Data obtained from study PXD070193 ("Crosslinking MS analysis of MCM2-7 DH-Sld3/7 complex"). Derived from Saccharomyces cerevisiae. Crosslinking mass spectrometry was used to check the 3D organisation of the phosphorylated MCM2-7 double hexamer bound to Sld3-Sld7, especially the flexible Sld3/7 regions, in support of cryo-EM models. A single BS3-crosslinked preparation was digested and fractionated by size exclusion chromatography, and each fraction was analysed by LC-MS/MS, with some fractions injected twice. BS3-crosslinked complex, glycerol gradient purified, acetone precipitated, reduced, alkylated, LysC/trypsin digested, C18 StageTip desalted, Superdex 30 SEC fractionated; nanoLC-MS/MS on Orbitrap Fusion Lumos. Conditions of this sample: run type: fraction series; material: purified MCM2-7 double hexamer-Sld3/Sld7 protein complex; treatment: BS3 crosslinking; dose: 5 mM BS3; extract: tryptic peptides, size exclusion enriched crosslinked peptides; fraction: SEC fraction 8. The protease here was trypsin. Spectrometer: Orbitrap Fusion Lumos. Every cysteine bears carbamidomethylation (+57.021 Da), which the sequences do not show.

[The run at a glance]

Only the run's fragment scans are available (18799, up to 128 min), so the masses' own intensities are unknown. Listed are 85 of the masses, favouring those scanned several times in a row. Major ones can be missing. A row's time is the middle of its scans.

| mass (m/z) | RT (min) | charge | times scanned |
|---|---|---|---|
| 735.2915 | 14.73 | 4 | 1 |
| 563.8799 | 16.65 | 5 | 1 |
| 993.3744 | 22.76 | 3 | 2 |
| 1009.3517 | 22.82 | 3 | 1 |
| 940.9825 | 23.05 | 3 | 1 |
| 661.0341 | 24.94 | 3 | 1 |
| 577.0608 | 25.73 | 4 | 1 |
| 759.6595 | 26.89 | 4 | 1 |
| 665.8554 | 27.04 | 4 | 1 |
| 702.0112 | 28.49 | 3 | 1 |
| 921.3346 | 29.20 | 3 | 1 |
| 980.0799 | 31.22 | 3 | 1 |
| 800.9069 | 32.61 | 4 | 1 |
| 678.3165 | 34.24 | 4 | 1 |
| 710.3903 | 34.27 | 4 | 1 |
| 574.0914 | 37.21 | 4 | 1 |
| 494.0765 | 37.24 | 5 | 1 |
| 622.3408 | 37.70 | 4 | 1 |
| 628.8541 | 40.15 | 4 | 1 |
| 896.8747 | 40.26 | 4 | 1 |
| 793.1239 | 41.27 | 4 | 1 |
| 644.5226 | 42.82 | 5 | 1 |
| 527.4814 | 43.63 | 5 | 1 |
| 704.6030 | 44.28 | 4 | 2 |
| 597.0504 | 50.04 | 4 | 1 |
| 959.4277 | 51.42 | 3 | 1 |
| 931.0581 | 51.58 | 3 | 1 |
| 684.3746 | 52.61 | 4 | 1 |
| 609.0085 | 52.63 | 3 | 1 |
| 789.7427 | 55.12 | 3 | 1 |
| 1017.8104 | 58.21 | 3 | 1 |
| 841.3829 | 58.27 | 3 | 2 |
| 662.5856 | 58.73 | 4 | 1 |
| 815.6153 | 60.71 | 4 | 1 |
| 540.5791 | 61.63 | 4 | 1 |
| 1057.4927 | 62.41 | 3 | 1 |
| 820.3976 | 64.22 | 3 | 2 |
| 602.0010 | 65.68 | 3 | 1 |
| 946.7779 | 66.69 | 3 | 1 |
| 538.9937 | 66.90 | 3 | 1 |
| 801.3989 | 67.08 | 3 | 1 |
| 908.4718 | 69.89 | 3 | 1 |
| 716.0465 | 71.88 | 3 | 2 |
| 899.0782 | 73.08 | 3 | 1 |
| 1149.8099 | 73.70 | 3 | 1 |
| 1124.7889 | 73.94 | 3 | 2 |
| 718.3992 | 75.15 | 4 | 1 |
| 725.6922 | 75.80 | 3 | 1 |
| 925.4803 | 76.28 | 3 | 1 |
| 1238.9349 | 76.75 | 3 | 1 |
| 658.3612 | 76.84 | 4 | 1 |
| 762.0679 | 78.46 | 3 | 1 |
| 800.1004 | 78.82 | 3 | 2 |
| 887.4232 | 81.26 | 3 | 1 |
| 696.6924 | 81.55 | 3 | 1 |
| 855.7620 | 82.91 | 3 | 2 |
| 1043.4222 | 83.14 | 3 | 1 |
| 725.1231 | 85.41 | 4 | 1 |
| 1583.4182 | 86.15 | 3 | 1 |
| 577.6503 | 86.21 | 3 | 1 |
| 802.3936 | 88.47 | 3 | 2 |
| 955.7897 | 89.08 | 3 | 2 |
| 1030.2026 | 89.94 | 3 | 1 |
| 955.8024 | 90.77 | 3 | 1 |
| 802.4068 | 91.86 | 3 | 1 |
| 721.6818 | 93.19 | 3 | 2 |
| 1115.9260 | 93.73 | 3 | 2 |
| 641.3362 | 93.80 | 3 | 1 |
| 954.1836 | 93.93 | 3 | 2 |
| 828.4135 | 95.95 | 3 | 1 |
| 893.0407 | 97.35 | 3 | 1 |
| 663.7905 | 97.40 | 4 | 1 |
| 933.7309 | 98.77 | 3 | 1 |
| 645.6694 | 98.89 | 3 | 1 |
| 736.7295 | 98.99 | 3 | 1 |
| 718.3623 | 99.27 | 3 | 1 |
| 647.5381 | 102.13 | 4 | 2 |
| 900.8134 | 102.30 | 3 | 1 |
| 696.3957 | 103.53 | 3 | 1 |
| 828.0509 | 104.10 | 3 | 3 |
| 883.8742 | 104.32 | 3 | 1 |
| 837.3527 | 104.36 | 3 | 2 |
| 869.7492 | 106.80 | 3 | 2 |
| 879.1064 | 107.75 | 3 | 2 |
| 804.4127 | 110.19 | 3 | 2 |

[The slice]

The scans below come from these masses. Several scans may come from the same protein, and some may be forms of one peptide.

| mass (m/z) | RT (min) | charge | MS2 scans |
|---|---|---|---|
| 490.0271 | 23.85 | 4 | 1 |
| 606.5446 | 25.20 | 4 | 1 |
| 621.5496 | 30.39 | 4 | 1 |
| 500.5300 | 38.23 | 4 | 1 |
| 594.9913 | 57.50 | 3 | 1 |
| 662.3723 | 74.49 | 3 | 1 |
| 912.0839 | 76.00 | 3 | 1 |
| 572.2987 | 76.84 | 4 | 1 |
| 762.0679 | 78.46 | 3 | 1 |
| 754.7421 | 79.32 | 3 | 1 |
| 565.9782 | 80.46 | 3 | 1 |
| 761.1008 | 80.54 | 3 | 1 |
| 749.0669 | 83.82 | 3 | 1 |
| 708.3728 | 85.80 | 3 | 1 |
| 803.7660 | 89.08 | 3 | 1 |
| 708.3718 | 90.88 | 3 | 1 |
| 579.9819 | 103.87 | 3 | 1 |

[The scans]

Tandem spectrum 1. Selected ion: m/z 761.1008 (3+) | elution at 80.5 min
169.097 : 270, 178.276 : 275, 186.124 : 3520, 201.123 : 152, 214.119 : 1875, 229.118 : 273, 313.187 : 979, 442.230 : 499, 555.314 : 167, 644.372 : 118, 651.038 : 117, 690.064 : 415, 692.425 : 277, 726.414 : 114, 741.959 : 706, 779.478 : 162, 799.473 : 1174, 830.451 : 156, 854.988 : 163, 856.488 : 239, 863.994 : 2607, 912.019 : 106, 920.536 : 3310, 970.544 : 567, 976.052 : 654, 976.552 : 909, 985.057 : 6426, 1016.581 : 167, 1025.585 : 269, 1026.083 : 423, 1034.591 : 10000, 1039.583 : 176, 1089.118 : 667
Peptide: NVVELEDVQEAVRLIRSAIK
Certainty: probable, 90%
Identified fragments: a2+ (186.124); y4-NH3++ (201.123); b2+ (214.119); internal VE (229.118); b3+ (313.187); b4+ (442.230); b5+ (555.314); y18+++ (690.064); y12++ (692.425); y13++ (741.959); y14++ (799.473); y15-H2O++ (854.988); y15++ (863.994); y16-NH3++ (912.019); y16++ (920.536); y17-NH3++ (976.552); y17++ (985.057); y18-H2O++ (1025.585); y18-NH3++ (1026.083); y18++ (1034.591)

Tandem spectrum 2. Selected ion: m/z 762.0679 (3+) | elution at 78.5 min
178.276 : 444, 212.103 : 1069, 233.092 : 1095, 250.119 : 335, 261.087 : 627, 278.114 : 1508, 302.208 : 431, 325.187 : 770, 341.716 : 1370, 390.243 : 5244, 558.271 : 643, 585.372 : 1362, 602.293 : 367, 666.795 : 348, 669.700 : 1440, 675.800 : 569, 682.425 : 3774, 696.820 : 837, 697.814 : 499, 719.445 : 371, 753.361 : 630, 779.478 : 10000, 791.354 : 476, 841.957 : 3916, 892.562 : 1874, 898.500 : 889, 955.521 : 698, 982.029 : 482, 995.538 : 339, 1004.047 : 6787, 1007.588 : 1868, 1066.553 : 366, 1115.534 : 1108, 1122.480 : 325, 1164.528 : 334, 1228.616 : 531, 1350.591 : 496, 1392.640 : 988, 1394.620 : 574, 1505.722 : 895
Peptide: YNPNLPVTENIDLPPPLLSR + a sodium ion in place of a proton (+21.982 Da) (site open)
Certainty: probable, 90%
Identified fragments: internal NP (212.103); a2+ (250.119); b2-NH3+ (261.087); b2+ (278.114); internal PNL (325.187); y6++ (341.716); y7++ (390.243); y5+ (585.372); b5+ (602.293); y18+++ (669.700); y6+ (682.425); y7+ (779.478); y15++ (841.957); y8+ (892.562); y16++ (898.500); y17++ (955.521); y18-NH3++ (995.538); y18++ (1004.047); y9+ (1007.588); b10+ (1164.528); b12+ (1392.640); b13+ (1505.722)

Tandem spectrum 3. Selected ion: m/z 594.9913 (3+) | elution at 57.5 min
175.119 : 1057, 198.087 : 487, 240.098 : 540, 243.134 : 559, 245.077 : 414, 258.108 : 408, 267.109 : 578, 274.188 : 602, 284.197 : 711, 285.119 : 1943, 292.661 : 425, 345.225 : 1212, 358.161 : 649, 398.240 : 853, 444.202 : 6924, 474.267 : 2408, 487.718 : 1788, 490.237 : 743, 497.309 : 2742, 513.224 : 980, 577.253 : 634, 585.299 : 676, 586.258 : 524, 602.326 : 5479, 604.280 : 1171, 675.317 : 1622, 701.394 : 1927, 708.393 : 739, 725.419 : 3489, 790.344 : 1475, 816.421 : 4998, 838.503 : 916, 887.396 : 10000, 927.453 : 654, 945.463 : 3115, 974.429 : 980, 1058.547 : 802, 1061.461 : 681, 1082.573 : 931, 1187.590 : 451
Peptide: LK[+42.0106]NVVELEDVQEAVR
Certainty: likely, 70%
Runners-up: [+42.0106]-LKNVVELEDVQEAVR, unlikely, 15%
The peaks do not settle the modification site.
Identified fragments (first sequence): y1+ (175.119); internal QE-H2O (240.098); internal EL (243.134); internal ED (245.077); internal QE (258.108); y2+ (274.188); b2+ (284.197); y5-H2O++ (292.661); y3+ (345.225); internal LED (358.161); b3+ (398.240); y4+ (474.267); b4+ (497.309); y5-NH3+ (585.299); y5+ (602.326); y6+ (701.394); b6-NH3+ (708.393); b6+ (725.419); y7+ (816.421); b7+ (838.503); y8-H2O+ (927.453); y8+ (945.463); y9+ (1058.547); b9+ (1082.573); y10+ (1187.590)

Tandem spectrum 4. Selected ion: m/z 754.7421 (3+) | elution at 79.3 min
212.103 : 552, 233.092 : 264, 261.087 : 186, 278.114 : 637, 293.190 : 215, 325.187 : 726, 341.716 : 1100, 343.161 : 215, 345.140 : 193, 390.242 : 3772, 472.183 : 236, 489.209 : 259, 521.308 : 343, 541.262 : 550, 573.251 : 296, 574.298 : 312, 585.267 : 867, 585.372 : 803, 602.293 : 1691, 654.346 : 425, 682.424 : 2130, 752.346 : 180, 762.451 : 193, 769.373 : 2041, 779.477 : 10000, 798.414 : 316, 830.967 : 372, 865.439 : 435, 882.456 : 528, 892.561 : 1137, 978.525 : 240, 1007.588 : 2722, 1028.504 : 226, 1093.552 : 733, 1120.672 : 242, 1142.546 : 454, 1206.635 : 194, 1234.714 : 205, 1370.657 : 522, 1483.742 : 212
Against scan 2, the neutral mass is about 21.98 Da lighter. The peaks in common include scan 2's b5+, y5+, y6+, y6++, y7+, y7++, y8+ and y9+. Moved by the same mass, divided by the ion's charge: that scan's b10+ to 1142.546, b12+ to 1370.657, b13+ to 1483.742, y15++ to 830.967.
Peptide: YNPNLPVTENIDLPPPLLSR
Certainty: confident, 99%
Identified fragments: internal NP (212.103); b2-NH3+ (261.087); b2+ (278.114); y5++ (293.190); internal PNL (325.187); y6++ (341.716); internal NID (343.161); internal TEN (345.140); y7++ (390.242); b4-NH3+ (472.183); b4+ (489.209); internal PNLPV (521.308); internal PVTEN (541.262); a5+ (574.298); b5-NH3+ (585.267); y5+ (585.372); b5+ (602.293); internal PVTENI (654.346); y6+ (682.424); y7-NH3+ (762.451); y7+ (779.477); b7+ (798.414); y15++ (830.967); y8+ (892.561); y9+ (1007.588); b9+ (1028.504); y10+ (1120.672); b10+ (1142.546); y11+ (1234.714); b12+ (1370.657); b13+ (1483.742)

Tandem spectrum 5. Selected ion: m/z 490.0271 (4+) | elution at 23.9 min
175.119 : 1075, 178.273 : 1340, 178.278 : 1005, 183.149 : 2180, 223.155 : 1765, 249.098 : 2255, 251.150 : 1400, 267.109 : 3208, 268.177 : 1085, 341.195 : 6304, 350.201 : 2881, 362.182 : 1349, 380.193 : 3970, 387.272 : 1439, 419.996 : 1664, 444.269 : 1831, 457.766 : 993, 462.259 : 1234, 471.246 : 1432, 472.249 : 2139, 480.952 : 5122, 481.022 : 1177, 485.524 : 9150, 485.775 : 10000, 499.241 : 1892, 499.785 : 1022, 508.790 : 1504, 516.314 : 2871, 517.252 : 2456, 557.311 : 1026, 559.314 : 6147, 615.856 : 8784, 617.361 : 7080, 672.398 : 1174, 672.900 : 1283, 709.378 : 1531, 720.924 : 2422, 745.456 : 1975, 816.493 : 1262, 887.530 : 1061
Peptide: EHIHPIITEAAKTELVR
Certainty: confident, 99%
Identified fragments: y1+ (175.119); internal HI-CO (223.155); b2-H2O+ (249.098); internal HI (251.150); b2+ (267.109); b3-H2O+ (362.182); b3+ (380.193); y3+ (387.272); y8++ (444.269); y16++++ (457.766); b8-H2O++ (462.259); y13+++ (480.952); p-H2O++++ (485.524); p-NH3++++ (485.775); b4-H2O+ (499.241); y9-H2O++ (499.785); y9++ (508.790); y4+ (516.314); b4+ (517.252); y10++ (559.314); y11++ (615.856); y5+ (617.361); y12++ (672.398); y12++ isotope (672.900); b6-H2O+ (709.378); y13++ (720.924); y6+ (745.456); y7+ (816.493); y8+ (887.530)

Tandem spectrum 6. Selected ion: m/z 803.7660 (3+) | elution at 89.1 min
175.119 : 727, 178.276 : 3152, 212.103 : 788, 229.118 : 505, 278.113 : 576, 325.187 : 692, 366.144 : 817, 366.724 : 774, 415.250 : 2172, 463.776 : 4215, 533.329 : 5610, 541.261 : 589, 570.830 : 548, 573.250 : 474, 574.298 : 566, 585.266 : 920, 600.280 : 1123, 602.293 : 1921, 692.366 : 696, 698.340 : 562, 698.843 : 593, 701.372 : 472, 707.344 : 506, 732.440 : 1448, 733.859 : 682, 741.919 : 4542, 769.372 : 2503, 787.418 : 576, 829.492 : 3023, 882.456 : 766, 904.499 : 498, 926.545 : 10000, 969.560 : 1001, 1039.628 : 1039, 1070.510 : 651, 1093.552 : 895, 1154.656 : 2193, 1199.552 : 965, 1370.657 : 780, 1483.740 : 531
Compared with scan 4, this peptide measures about 147.07 Da heavier. Recurring here: that scan's b2+, b5+, b12+ and b13+. Moved by the same mass, divided by the ion's charge: that scan's y5+ to 732.440 (y6+ here), y5++ to 366.724 (y6++ here), y6+ to 829.492 (y7+ here), y6++ to 415.250 (y7++ here), y7+ to 926.545 (y8+ here).
Peptide: YNPNLPVTENIDLPPPLLSRF
Certainty: probable, 90%
Identified fragments: internal NP (212.103); internal ID (229.118); b2+ (278.113); internal PNL (325.187); y6++ (366.724); y7++ (415.250); y8++ (463.776); internal PVTEN (541.261); a5+ (574.298); b5-NH3+ (585.266); b5+ (602.293); y6+ (732.440); y7+ (829.492); y16++ (904.499); y8+ (926.545); y9+ (1039.628); y10+ (1154.656); b12+ (1370.657); b13+ (1483.740)

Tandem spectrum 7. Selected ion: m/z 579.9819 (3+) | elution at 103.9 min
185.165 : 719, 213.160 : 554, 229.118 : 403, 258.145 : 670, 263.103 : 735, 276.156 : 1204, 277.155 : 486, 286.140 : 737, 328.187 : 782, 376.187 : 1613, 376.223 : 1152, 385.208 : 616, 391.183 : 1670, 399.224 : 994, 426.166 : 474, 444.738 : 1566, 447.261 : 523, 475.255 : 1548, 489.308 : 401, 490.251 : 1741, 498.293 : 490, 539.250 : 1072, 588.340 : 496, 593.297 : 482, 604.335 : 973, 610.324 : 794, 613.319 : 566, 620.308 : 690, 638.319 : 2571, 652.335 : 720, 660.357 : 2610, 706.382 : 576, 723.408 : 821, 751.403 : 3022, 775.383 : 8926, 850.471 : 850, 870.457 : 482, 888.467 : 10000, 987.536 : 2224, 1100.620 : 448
Peptide: FDLVYLVLDK[+42.0106]VDEK
Certainty: probable, 90%
Identified fragments: internal LV-CO (185.165); internal LV (213.160); internal DL (229.118); y2-H2O+ (258.145); b2+ (263.103); y2+ (276.156); internal YL (277.155); internal DK[+42.0106] (286.140); internal DLV (328.187); b3+ (376.187); internal LVY (376.223); internal DK[+42.0106]V (385.208); y3+ (391.183); internal LDK[+42.0106] (399.224); y7++ (444.738); a4+ (447.261); b4+ (475.255); internal LVYL (489.308); y4+ (490.251); internal VLDK[+42.0106] (498.293); a5+ (610.324); b5-H2O+ (620.308); b5+ (638.319); y5+ (660.357); a6+ (723.408); b6+ (751.403); y6+ (775.383); b7+ (850.471); y7-H2O+ (870.457); y7+ (888.467); y8+ (987.536); y9+ (1100.620)

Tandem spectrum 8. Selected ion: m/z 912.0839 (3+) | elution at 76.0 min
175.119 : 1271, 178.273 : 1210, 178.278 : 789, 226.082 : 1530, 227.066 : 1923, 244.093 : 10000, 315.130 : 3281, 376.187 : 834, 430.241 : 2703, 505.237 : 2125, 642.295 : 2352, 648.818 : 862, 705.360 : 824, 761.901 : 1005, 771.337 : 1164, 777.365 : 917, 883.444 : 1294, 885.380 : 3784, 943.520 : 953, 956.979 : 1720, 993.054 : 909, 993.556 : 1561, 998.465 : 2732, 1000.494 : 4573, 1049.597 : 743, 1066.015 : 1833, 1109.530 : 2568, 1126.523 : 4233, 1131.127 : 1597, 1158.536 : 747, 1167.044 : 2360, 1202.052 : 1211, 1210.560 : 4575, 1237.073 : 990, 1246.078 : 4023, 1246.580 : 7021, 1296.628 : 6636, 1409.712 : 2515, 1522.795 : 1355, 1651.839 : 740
Peptide: DQASDSMSFNELIK[+42.0106]QINEHSQDR
Certainty: probable, 90%
Identified fragments: y1+ (175.119); b2-H2O+ (226.082); b2-NH3+ (227.066); b2+ (244.093); b3+ (315.130); y4+ (505.237); y5+ (642.295); y10++ (648.818); y11++ (705.360); y12++ (761.901); y6+ (771.337); y14++ (883.444); y7+ (885.380); y15++ (956.979); y8+ (998.465); y16++ (1000.494); y17++ (1066.015); y18++ (1109.530); y9+ (1126.523); y19-NH3++ (1158.536); y19++ (1167.044); y20-NH3++ (1202.052); y20++ (1210.560); y21-H2O++ (1237.073); y21++ (1246.078); y21++ isotope (1246.580); y10+ (1296.628); y11+ (1409.712); y12+ (1522.795); y13+ (1651.839)

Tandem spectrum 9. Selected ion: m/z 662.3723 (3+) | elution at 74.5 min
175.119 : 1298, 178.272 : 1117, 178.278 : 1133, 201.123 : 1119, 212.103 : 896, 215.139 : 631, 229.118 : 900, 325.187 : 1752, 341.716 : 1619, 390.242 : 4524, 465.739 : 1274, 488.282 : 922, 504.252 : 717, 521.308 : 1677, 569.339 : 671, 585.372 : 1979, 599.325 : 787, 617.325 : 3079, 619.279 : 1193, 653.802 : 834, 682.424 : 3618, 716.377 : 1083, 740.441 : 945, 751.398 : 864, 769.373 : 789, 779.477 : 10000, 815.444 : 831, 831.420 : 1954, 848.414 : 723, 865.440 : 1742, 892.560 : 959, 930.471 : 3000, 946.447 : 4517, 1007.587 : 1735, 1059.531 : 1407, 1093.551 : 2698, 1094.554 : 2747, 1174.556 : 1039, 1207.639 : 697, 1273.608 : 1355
Against scan 4, the neutral mass is about 277.11 Da lighter. Recurring here: scan 4's y5+, y6+, y6++, y7+, y7++, y8+ and y9+. Moved by the same mass: that scan's b4+ to 212.103 (b2+ here), b5+ to 325.187 (b3+ here), b7+ to 521.308 (b5+ here), b9+ to 751.398 (b7+ here), b10+ to 865.440 (b8+ here).
Peptide: PNLPVTENIDLPPPLLSR
Certainty: confident, 99%
Identified fragments: y1+ (175.119); internal VT (201.123); b2+ (212.103); internal ID (229.118); b3+ (325.187); y6++ (341.716); y7++ (390.242); b5+ (521.308); y5+ (585.372); y6+ (682.424); b7+ (751.398); y7+ (779.477); b8-NH3+ (848.414); b8+ (865.440); y8+ (892.560); y9+ (1007.587); b10+ (1093.551); b10+ isotope (1094.554)

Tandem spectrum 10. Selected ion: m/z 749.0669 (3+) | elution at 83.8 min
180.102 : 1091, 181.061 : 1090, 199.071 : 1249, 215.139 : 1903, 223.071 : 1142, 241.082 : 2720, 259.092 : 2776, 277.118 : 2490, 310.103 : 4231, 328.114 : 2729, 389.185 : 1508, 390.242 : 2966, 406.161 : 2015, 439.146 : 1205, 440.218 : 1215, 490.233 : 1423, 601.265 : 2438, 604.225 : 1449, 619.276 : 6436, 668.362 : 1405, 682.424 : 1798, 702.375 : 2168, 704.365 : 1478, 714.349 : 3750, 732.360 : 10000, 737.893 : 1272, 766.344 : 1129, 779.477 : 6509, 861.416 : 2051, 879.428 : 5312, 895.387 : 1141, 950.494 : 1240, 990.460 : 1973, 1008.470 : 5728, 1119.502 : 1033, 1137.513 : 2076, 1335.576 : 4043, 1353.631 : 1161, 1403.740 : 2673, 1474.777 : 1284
Peptide: YN[-17.0265]PNLPVTENIDLPPPLLSR
Certainty: unlikely, 15%
Runners-up: YNPN[-17.0265]LPVTENIDLPPPLLSR, unlikely, 15%; YNPNLPVTEN[-17.0265]IDLPPPLLSR, unlikely, 10%
The peaks do not settle the modification site.
Identified fragments (first sequence): y7++ (390.242); y6+ (682.424); y7+ (779.477); b12+ (1353.631)

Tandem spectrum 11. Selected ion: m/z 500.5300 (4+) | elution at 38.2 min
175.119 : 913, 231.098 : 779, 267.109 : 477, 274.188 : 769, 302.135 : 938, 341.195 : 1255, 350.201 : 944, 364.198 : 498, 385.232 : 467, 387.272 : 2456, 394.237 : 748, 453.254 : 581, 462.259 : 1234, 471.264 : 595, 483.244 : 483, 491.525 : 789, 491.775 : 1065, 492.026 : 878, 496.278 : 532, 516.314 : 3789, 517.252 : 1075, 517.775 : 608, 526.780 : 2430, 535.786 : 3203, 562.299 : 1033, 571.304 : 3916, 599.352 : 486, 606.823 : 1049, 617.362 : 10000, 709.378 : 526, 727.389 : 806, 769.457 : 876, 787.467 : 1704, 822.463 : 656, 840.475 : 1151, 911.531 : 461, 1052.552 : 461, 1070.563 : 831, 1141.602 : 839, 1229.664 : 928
Compared with scan 5, the neutral mass is about 42.01 Da heavier. Recurring here: scan 5's b2+, b4+, y1+, y3+, y4+ and y5+. Moved by the same mass: that scan's y6+ to 787.467.
Peptide: EHIHPIITEAAK[+42.0106]TELVR
Certainty: probable, 90%
Identified fragments: y1+ (175.119); internal TE (231.098); b2+ (267.109); y2+ (274.188); internal TEA (302.135); b6++ (364.198); y6-H2O++ (385.232); y3+ (387.272); y6++ (394.237); b8-H2O++ (462.259); b8++ (471.264); p-NH3++++ (496.278); y4+ (516.314); b4+ (517.252); b9-H2O++ (526.780); b9++ (535.786); b10-H2O++ (562.299); b10++ (571.304); y5-H2O+ (599.352); b11++ (606.823); y5+ (617.362); b6-H2O+ (709.378); b6+ (727.389); y6-H2O+ (769.457); y6+ (787.467); b7-H2O+ (822.463); b7+ (840.475); y8-H2O+ (911.531); b9-H2O+ (1052.552); b9+ (1070.563); b10+ (1141.602)

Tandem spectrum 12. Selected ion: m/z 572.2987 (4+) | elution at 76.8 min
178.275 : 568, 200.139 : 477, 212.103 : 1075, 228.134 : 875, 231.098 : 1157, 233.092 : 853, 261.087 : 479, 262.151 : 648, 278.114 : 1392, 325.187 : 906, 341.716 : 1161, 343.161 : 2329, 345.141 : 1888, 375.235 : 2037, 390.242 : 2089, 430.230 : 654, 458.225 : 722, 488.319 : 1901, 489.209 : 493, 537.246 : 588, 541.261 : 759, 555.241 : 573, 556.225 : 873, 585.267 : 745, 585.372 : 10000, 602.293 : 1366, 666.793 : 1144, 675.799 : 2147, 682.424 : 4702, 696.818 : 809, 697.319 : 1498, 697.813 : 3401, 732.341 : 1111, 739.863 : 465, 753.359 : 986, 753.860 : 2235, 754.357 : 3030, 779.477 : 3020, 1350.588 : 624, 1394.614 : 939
Against scan 4, this peptide measures about 23.96 Da heavier. Recurring here: that scan's b2+, b4+, b5+, y5+, y6+, y6++, y7+ and y7++. Shifted by that mass: that scan's b12+ to 1394.614.
Peptide: YNPNLPVTENIDLPPPLLSR, carrying an aluminium ion in place of three protons (+23.958 Da) at an undetermined site
Certainty: probable, 90%
Identified fragments: internal NL-CO (200.139); internal NP (212.103); internal NL (228.134); b2-NH3+ (261.087); y2+ (262.151); b2+ (278.114); internal PNL (325.187); y6++ (341.716); internal NID (343.161); y3+ (375.235); y7++ (390.242); y4+ (488.319); b4+ (489.209); b5-NH3+ (585.267); y5+ (585.372); b5+ (602.293); y6+ (682.424); y7+ (779.477); b12+ (1394.614)

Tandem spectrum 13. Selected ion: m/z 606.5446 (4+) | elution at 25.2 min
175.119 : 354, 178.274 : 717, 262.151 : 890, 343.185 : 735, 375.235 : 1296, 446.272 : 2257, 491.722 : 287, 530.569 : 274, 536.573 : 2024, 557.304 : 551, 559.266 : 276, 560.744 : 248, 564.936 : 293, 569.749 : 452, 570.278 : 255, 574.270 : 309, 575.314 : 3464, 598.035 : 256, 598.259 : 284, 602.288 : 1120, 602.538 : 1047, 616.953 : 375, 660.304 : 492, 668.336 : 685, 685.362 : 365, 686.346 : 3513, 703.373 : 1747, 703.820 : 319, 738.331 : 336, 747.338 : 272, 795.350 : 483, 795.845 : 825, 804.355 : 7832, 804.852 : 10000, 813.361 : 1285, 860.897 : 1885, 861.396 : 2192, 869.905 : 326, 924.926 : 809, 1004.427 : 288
Peptide: unidentified

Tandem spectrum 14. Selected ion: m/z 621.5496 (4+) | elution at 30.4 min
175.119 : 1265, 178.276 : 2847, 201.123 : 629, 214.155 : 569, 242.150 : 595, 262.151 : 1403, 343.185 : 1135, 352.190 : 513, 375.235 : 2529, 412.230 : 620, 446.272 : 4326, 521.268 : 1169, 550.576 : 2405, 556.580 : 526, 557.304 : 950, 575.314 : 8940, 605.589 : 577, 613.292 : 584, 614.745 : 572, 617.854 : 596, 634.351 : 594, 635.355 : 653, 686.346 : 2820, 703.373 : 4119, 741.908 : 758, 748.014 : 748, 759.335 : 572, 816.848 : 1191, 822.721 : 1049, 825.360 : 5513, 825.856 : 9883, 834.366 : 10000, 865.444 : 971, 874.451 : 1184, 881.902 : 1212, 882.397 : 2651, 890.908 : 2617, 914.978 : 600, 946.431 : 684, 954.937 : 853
Peptide: unassigned

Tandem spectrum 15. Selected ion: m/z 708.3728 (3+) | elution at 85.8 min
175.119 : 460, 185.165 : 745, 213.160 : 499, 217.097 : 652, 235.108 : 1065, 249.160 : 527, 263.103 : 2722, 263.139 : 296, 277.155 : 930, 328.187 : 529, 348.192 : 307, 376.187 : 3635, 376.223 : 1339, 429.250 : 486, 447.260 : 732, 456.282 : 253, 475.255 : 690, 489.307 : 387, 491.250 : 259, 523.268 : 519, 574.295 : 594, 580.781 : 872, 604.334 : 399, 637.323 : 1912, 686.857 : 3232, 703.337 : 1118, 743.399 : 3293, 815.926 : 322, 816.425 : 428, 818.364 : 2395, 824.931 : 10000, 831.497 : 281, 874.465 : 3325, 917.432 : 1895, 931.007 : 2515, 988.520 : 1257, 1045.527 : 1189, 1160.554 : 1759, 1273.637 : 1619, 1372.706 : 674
Against scan 7, the neutral mass is about 385.17 Da heavier. Recurring here: scan 7's b2+, b3+ and b4+. Shifted by that mass, divided by the ion's charge: that scan's y5+ to 1045.527 (y8+ here), y6+ to 1160.554 (y9+ here), y7+ to 1273.637 (y10+ here), y7++ to 637.323 (y10++ here), y8+ to 1372.706 (y11+ here).
Peptide: FDLVYLVLDKVDEK[+42.0106]NDR
Certainty: probable, 85%
Identified fragments: y1+ (175.119); internal LV-CO (185.165); internal LV (213.160); a2+ (235.108); internal YL-CO (249.160); b2+ (263.103); internal VY (263.139); internal YL (277.155); internal DLV (328.187); a3+ (348.192); b3+ (376.187); internal LVY (376.223); a4+ (447.260); internal VLDK (456.282); b4+ (475.255); internal LVYL (489.307); internal DLVY (491.250); y8++ (523.268); y4+ (574.295); y9++ (580.781); y10++ (637.323); y11++ (686.857); y5+ (703.337); y12++ (743.399); y13-H2O++ (815.926); y13-NH3++ (816.425); y6+ (818.364); y13++ (824.931); y14++ (874.465); y7+ (917.432); y15++ (931.007); y16++ (988.520); y8+ (1045.527); y9+ (1160.554); y10+ (1273.637); y11+ (1372.706)

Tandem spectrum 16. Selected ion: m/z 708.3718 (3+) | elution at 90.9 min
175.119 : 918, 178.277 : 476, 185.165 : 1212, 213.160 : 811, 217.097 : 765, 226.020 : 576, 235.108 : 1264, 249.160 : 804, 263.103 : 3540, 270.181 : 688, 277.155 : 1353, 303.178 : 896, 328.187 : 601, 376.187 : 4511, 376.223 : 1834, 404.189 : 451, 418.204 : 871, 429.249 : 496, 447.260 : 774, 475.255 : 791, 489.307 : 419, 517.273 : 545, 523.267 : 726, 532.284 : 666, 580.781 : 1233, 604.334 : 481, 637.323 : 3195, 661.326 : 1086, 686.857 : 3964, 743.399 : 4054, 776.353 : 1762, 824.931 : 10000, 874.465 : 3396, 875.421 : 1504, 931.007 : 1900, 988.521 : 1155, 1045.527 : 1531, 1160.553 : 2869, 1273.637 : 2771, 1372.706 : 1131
The same precursor as scan 15, but 5 min later. A modification may sit on another residue here, which would move the fragments between the two sites. The peaks in common include that scan's y10++, y11+, y11++, y12++, y13++, y14++, y15++ and y16++.
Peptide: FDLVYLVLDK[+42.0106]VDEKNDR
Certainty: probable, 90%
Identified fragments: y1+ (175.119); internal LV-CO (185.165); internal LV (213.160); a2+ (235.108); internal YL-CO (249.160); b2+ (263.103); internal K[+42.0106]V (270.181); internal YL (277.155); internal DLV (328.187); b3+ (376.187); internal LVY (376.223); y3+ (404.189); a4+ (447.260); b4+ (475.255); internal LVYL (489.307); y8++ (523.267); y4+ (532.284); y9++ (580.781); y10++ (637.323); y5+ (661.326); y11++ (686.857); y12++ (743.399); y6+ (776.353); y13++ (824.931); y14++ (874.465); y7+ (875.421); y15++ (931.007); y16++ (988.521); y8+ (1045.527); y9+ (1160.553); y10+ (1273.637); y11+ (1372.706)

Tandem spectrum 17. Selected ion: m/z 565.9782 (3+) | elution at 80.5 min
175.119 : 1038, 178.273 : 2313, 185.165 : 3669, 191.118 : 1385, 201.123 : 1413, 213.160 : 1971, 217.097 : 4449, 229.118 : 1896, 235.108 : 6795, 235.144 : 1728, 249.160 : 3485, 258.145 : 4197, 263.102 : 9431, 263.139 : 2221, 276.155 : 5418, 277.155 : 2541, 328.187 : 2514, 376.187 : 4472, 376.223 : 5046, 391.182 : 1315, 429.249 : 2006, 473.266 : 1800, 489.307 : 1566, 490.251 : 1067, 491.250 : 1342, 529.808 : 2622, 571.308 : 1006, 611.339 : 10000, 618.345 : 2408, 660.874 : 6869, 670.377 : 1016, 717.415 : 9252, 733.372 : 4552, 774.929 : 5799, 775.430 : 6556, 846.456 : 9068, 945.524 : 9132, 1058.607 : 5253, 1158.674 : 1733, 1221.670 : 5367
Against scan 7, the neutral mass is about 42.01 Da lighter. Recurring here: that scan's b2+, b3+, y2+, y3+ and y4+. Shifted by that mass: scan 7's y5+ to 618.345, y6+ to 733.372, y7+ to 846.456, y8+ to 945.524, y9+ to 1058.607.
Peptide: FDLVYLVLDKVDEK
Certainty: confident, 99%
Identified fragments: internal LV-CO (185.165); internal DL-CO (201.123); internal LV (213.160); internal DL (229.118); a2+ (235.108); internal VY-CO (235.144); internal YL-CO (249.160); y2-H2O+ (258.145); b2+ (263.102); internal VY (263.139); y2+ (276.155); internal YL (277.155); internal DLV (328.187); b3+ (376.187); internal LVY (376.223); y3+ (391.182); y8++ (473.266); internal LVYL (489.307); y4+ (490.251); internal DLVY (491.250); y9++ (529.808); y10++ (611.339); y5+ (618.345); y11++ (660.874); y12++ (717.415); y6+ (733.372); y13++ (774.929); y13++ isotope (775.430); y7+ (846.456); y8+ (945.524); y9+ (1058.607); y10+ (1221.670)

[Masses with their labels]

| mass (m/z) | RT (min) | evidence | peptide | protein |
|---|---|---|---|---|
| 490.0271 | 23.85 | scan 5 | EHIHPIITEAAKTELVR | MCM4 |
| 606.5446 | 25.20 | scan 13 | unknown | - |
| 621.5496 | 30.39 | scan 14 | unknown | - |
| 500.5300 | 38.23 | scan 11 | EHIHPIITEAAK[+42.0106]TELVR | MCM4 |
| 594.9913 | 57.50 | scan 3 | LK[+42.0106]NVVELEDVQEAVR (site uncertain) | MCM4 |
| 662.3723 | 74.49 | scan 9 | PNLPVTENIDLPPPLLSR | MCM4 |
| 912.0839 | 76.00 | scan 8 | DQASDSMSFNELIK[+42.0106]QINEHSQDR | MCM4 |
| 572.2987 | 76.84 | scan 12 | YNPNLPVTENIDLPPPLLSR and an aluminium ion in place of three protons (+23.958 Da), position not fixed by the fragments | MCM4 |
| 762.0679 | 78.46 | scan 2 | YNPNLPVTENIDLPPPLLSR plus a sodium ion in place of a proton (+21.982 Da), site not determined | MCM4 |
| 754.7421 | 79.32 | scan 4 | YNPNLPVTENIDLPPPLLSR | MCM4 |
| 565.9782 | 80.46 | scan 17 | FDLVYLVLDKVDEK | MCM4 |
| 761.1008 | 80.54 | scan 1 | NVVELEDVQEAVRLIRSAIK | MCM4 |
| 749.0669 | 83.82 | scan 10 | YN[-17.0265]PNLPVTENIDLPPPLLSR (only a guess) | MCM4, if the peptide is right |
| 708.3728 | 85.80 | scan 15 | FDLVYLVLDKVDEK[+42.0106]NDR | MCM4 |
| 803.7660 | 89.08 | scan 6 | YNPNLPVTENIDLPPPLLSRF | MCM4 |
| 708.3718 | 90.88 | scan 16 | FDLVYLVLDK[+42.0106]VDEKNDR | MCM4 |
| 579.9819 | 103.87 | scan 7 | FDLVYLVLDK[+42.0106]VDEK | MCM4 |

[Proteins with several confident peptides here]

- Scans 1, 2, 3, 4, 5, 6, 7, 8, 9, 11, 12, 15, 16 and 17: 9 peptides of DNA replication licensing factor MCM4 (MCM4, P30665). These scans cover residues 682-718, 756-772, 813-834 and 875-897 of its 933 residues. Scan 10 may belong here too.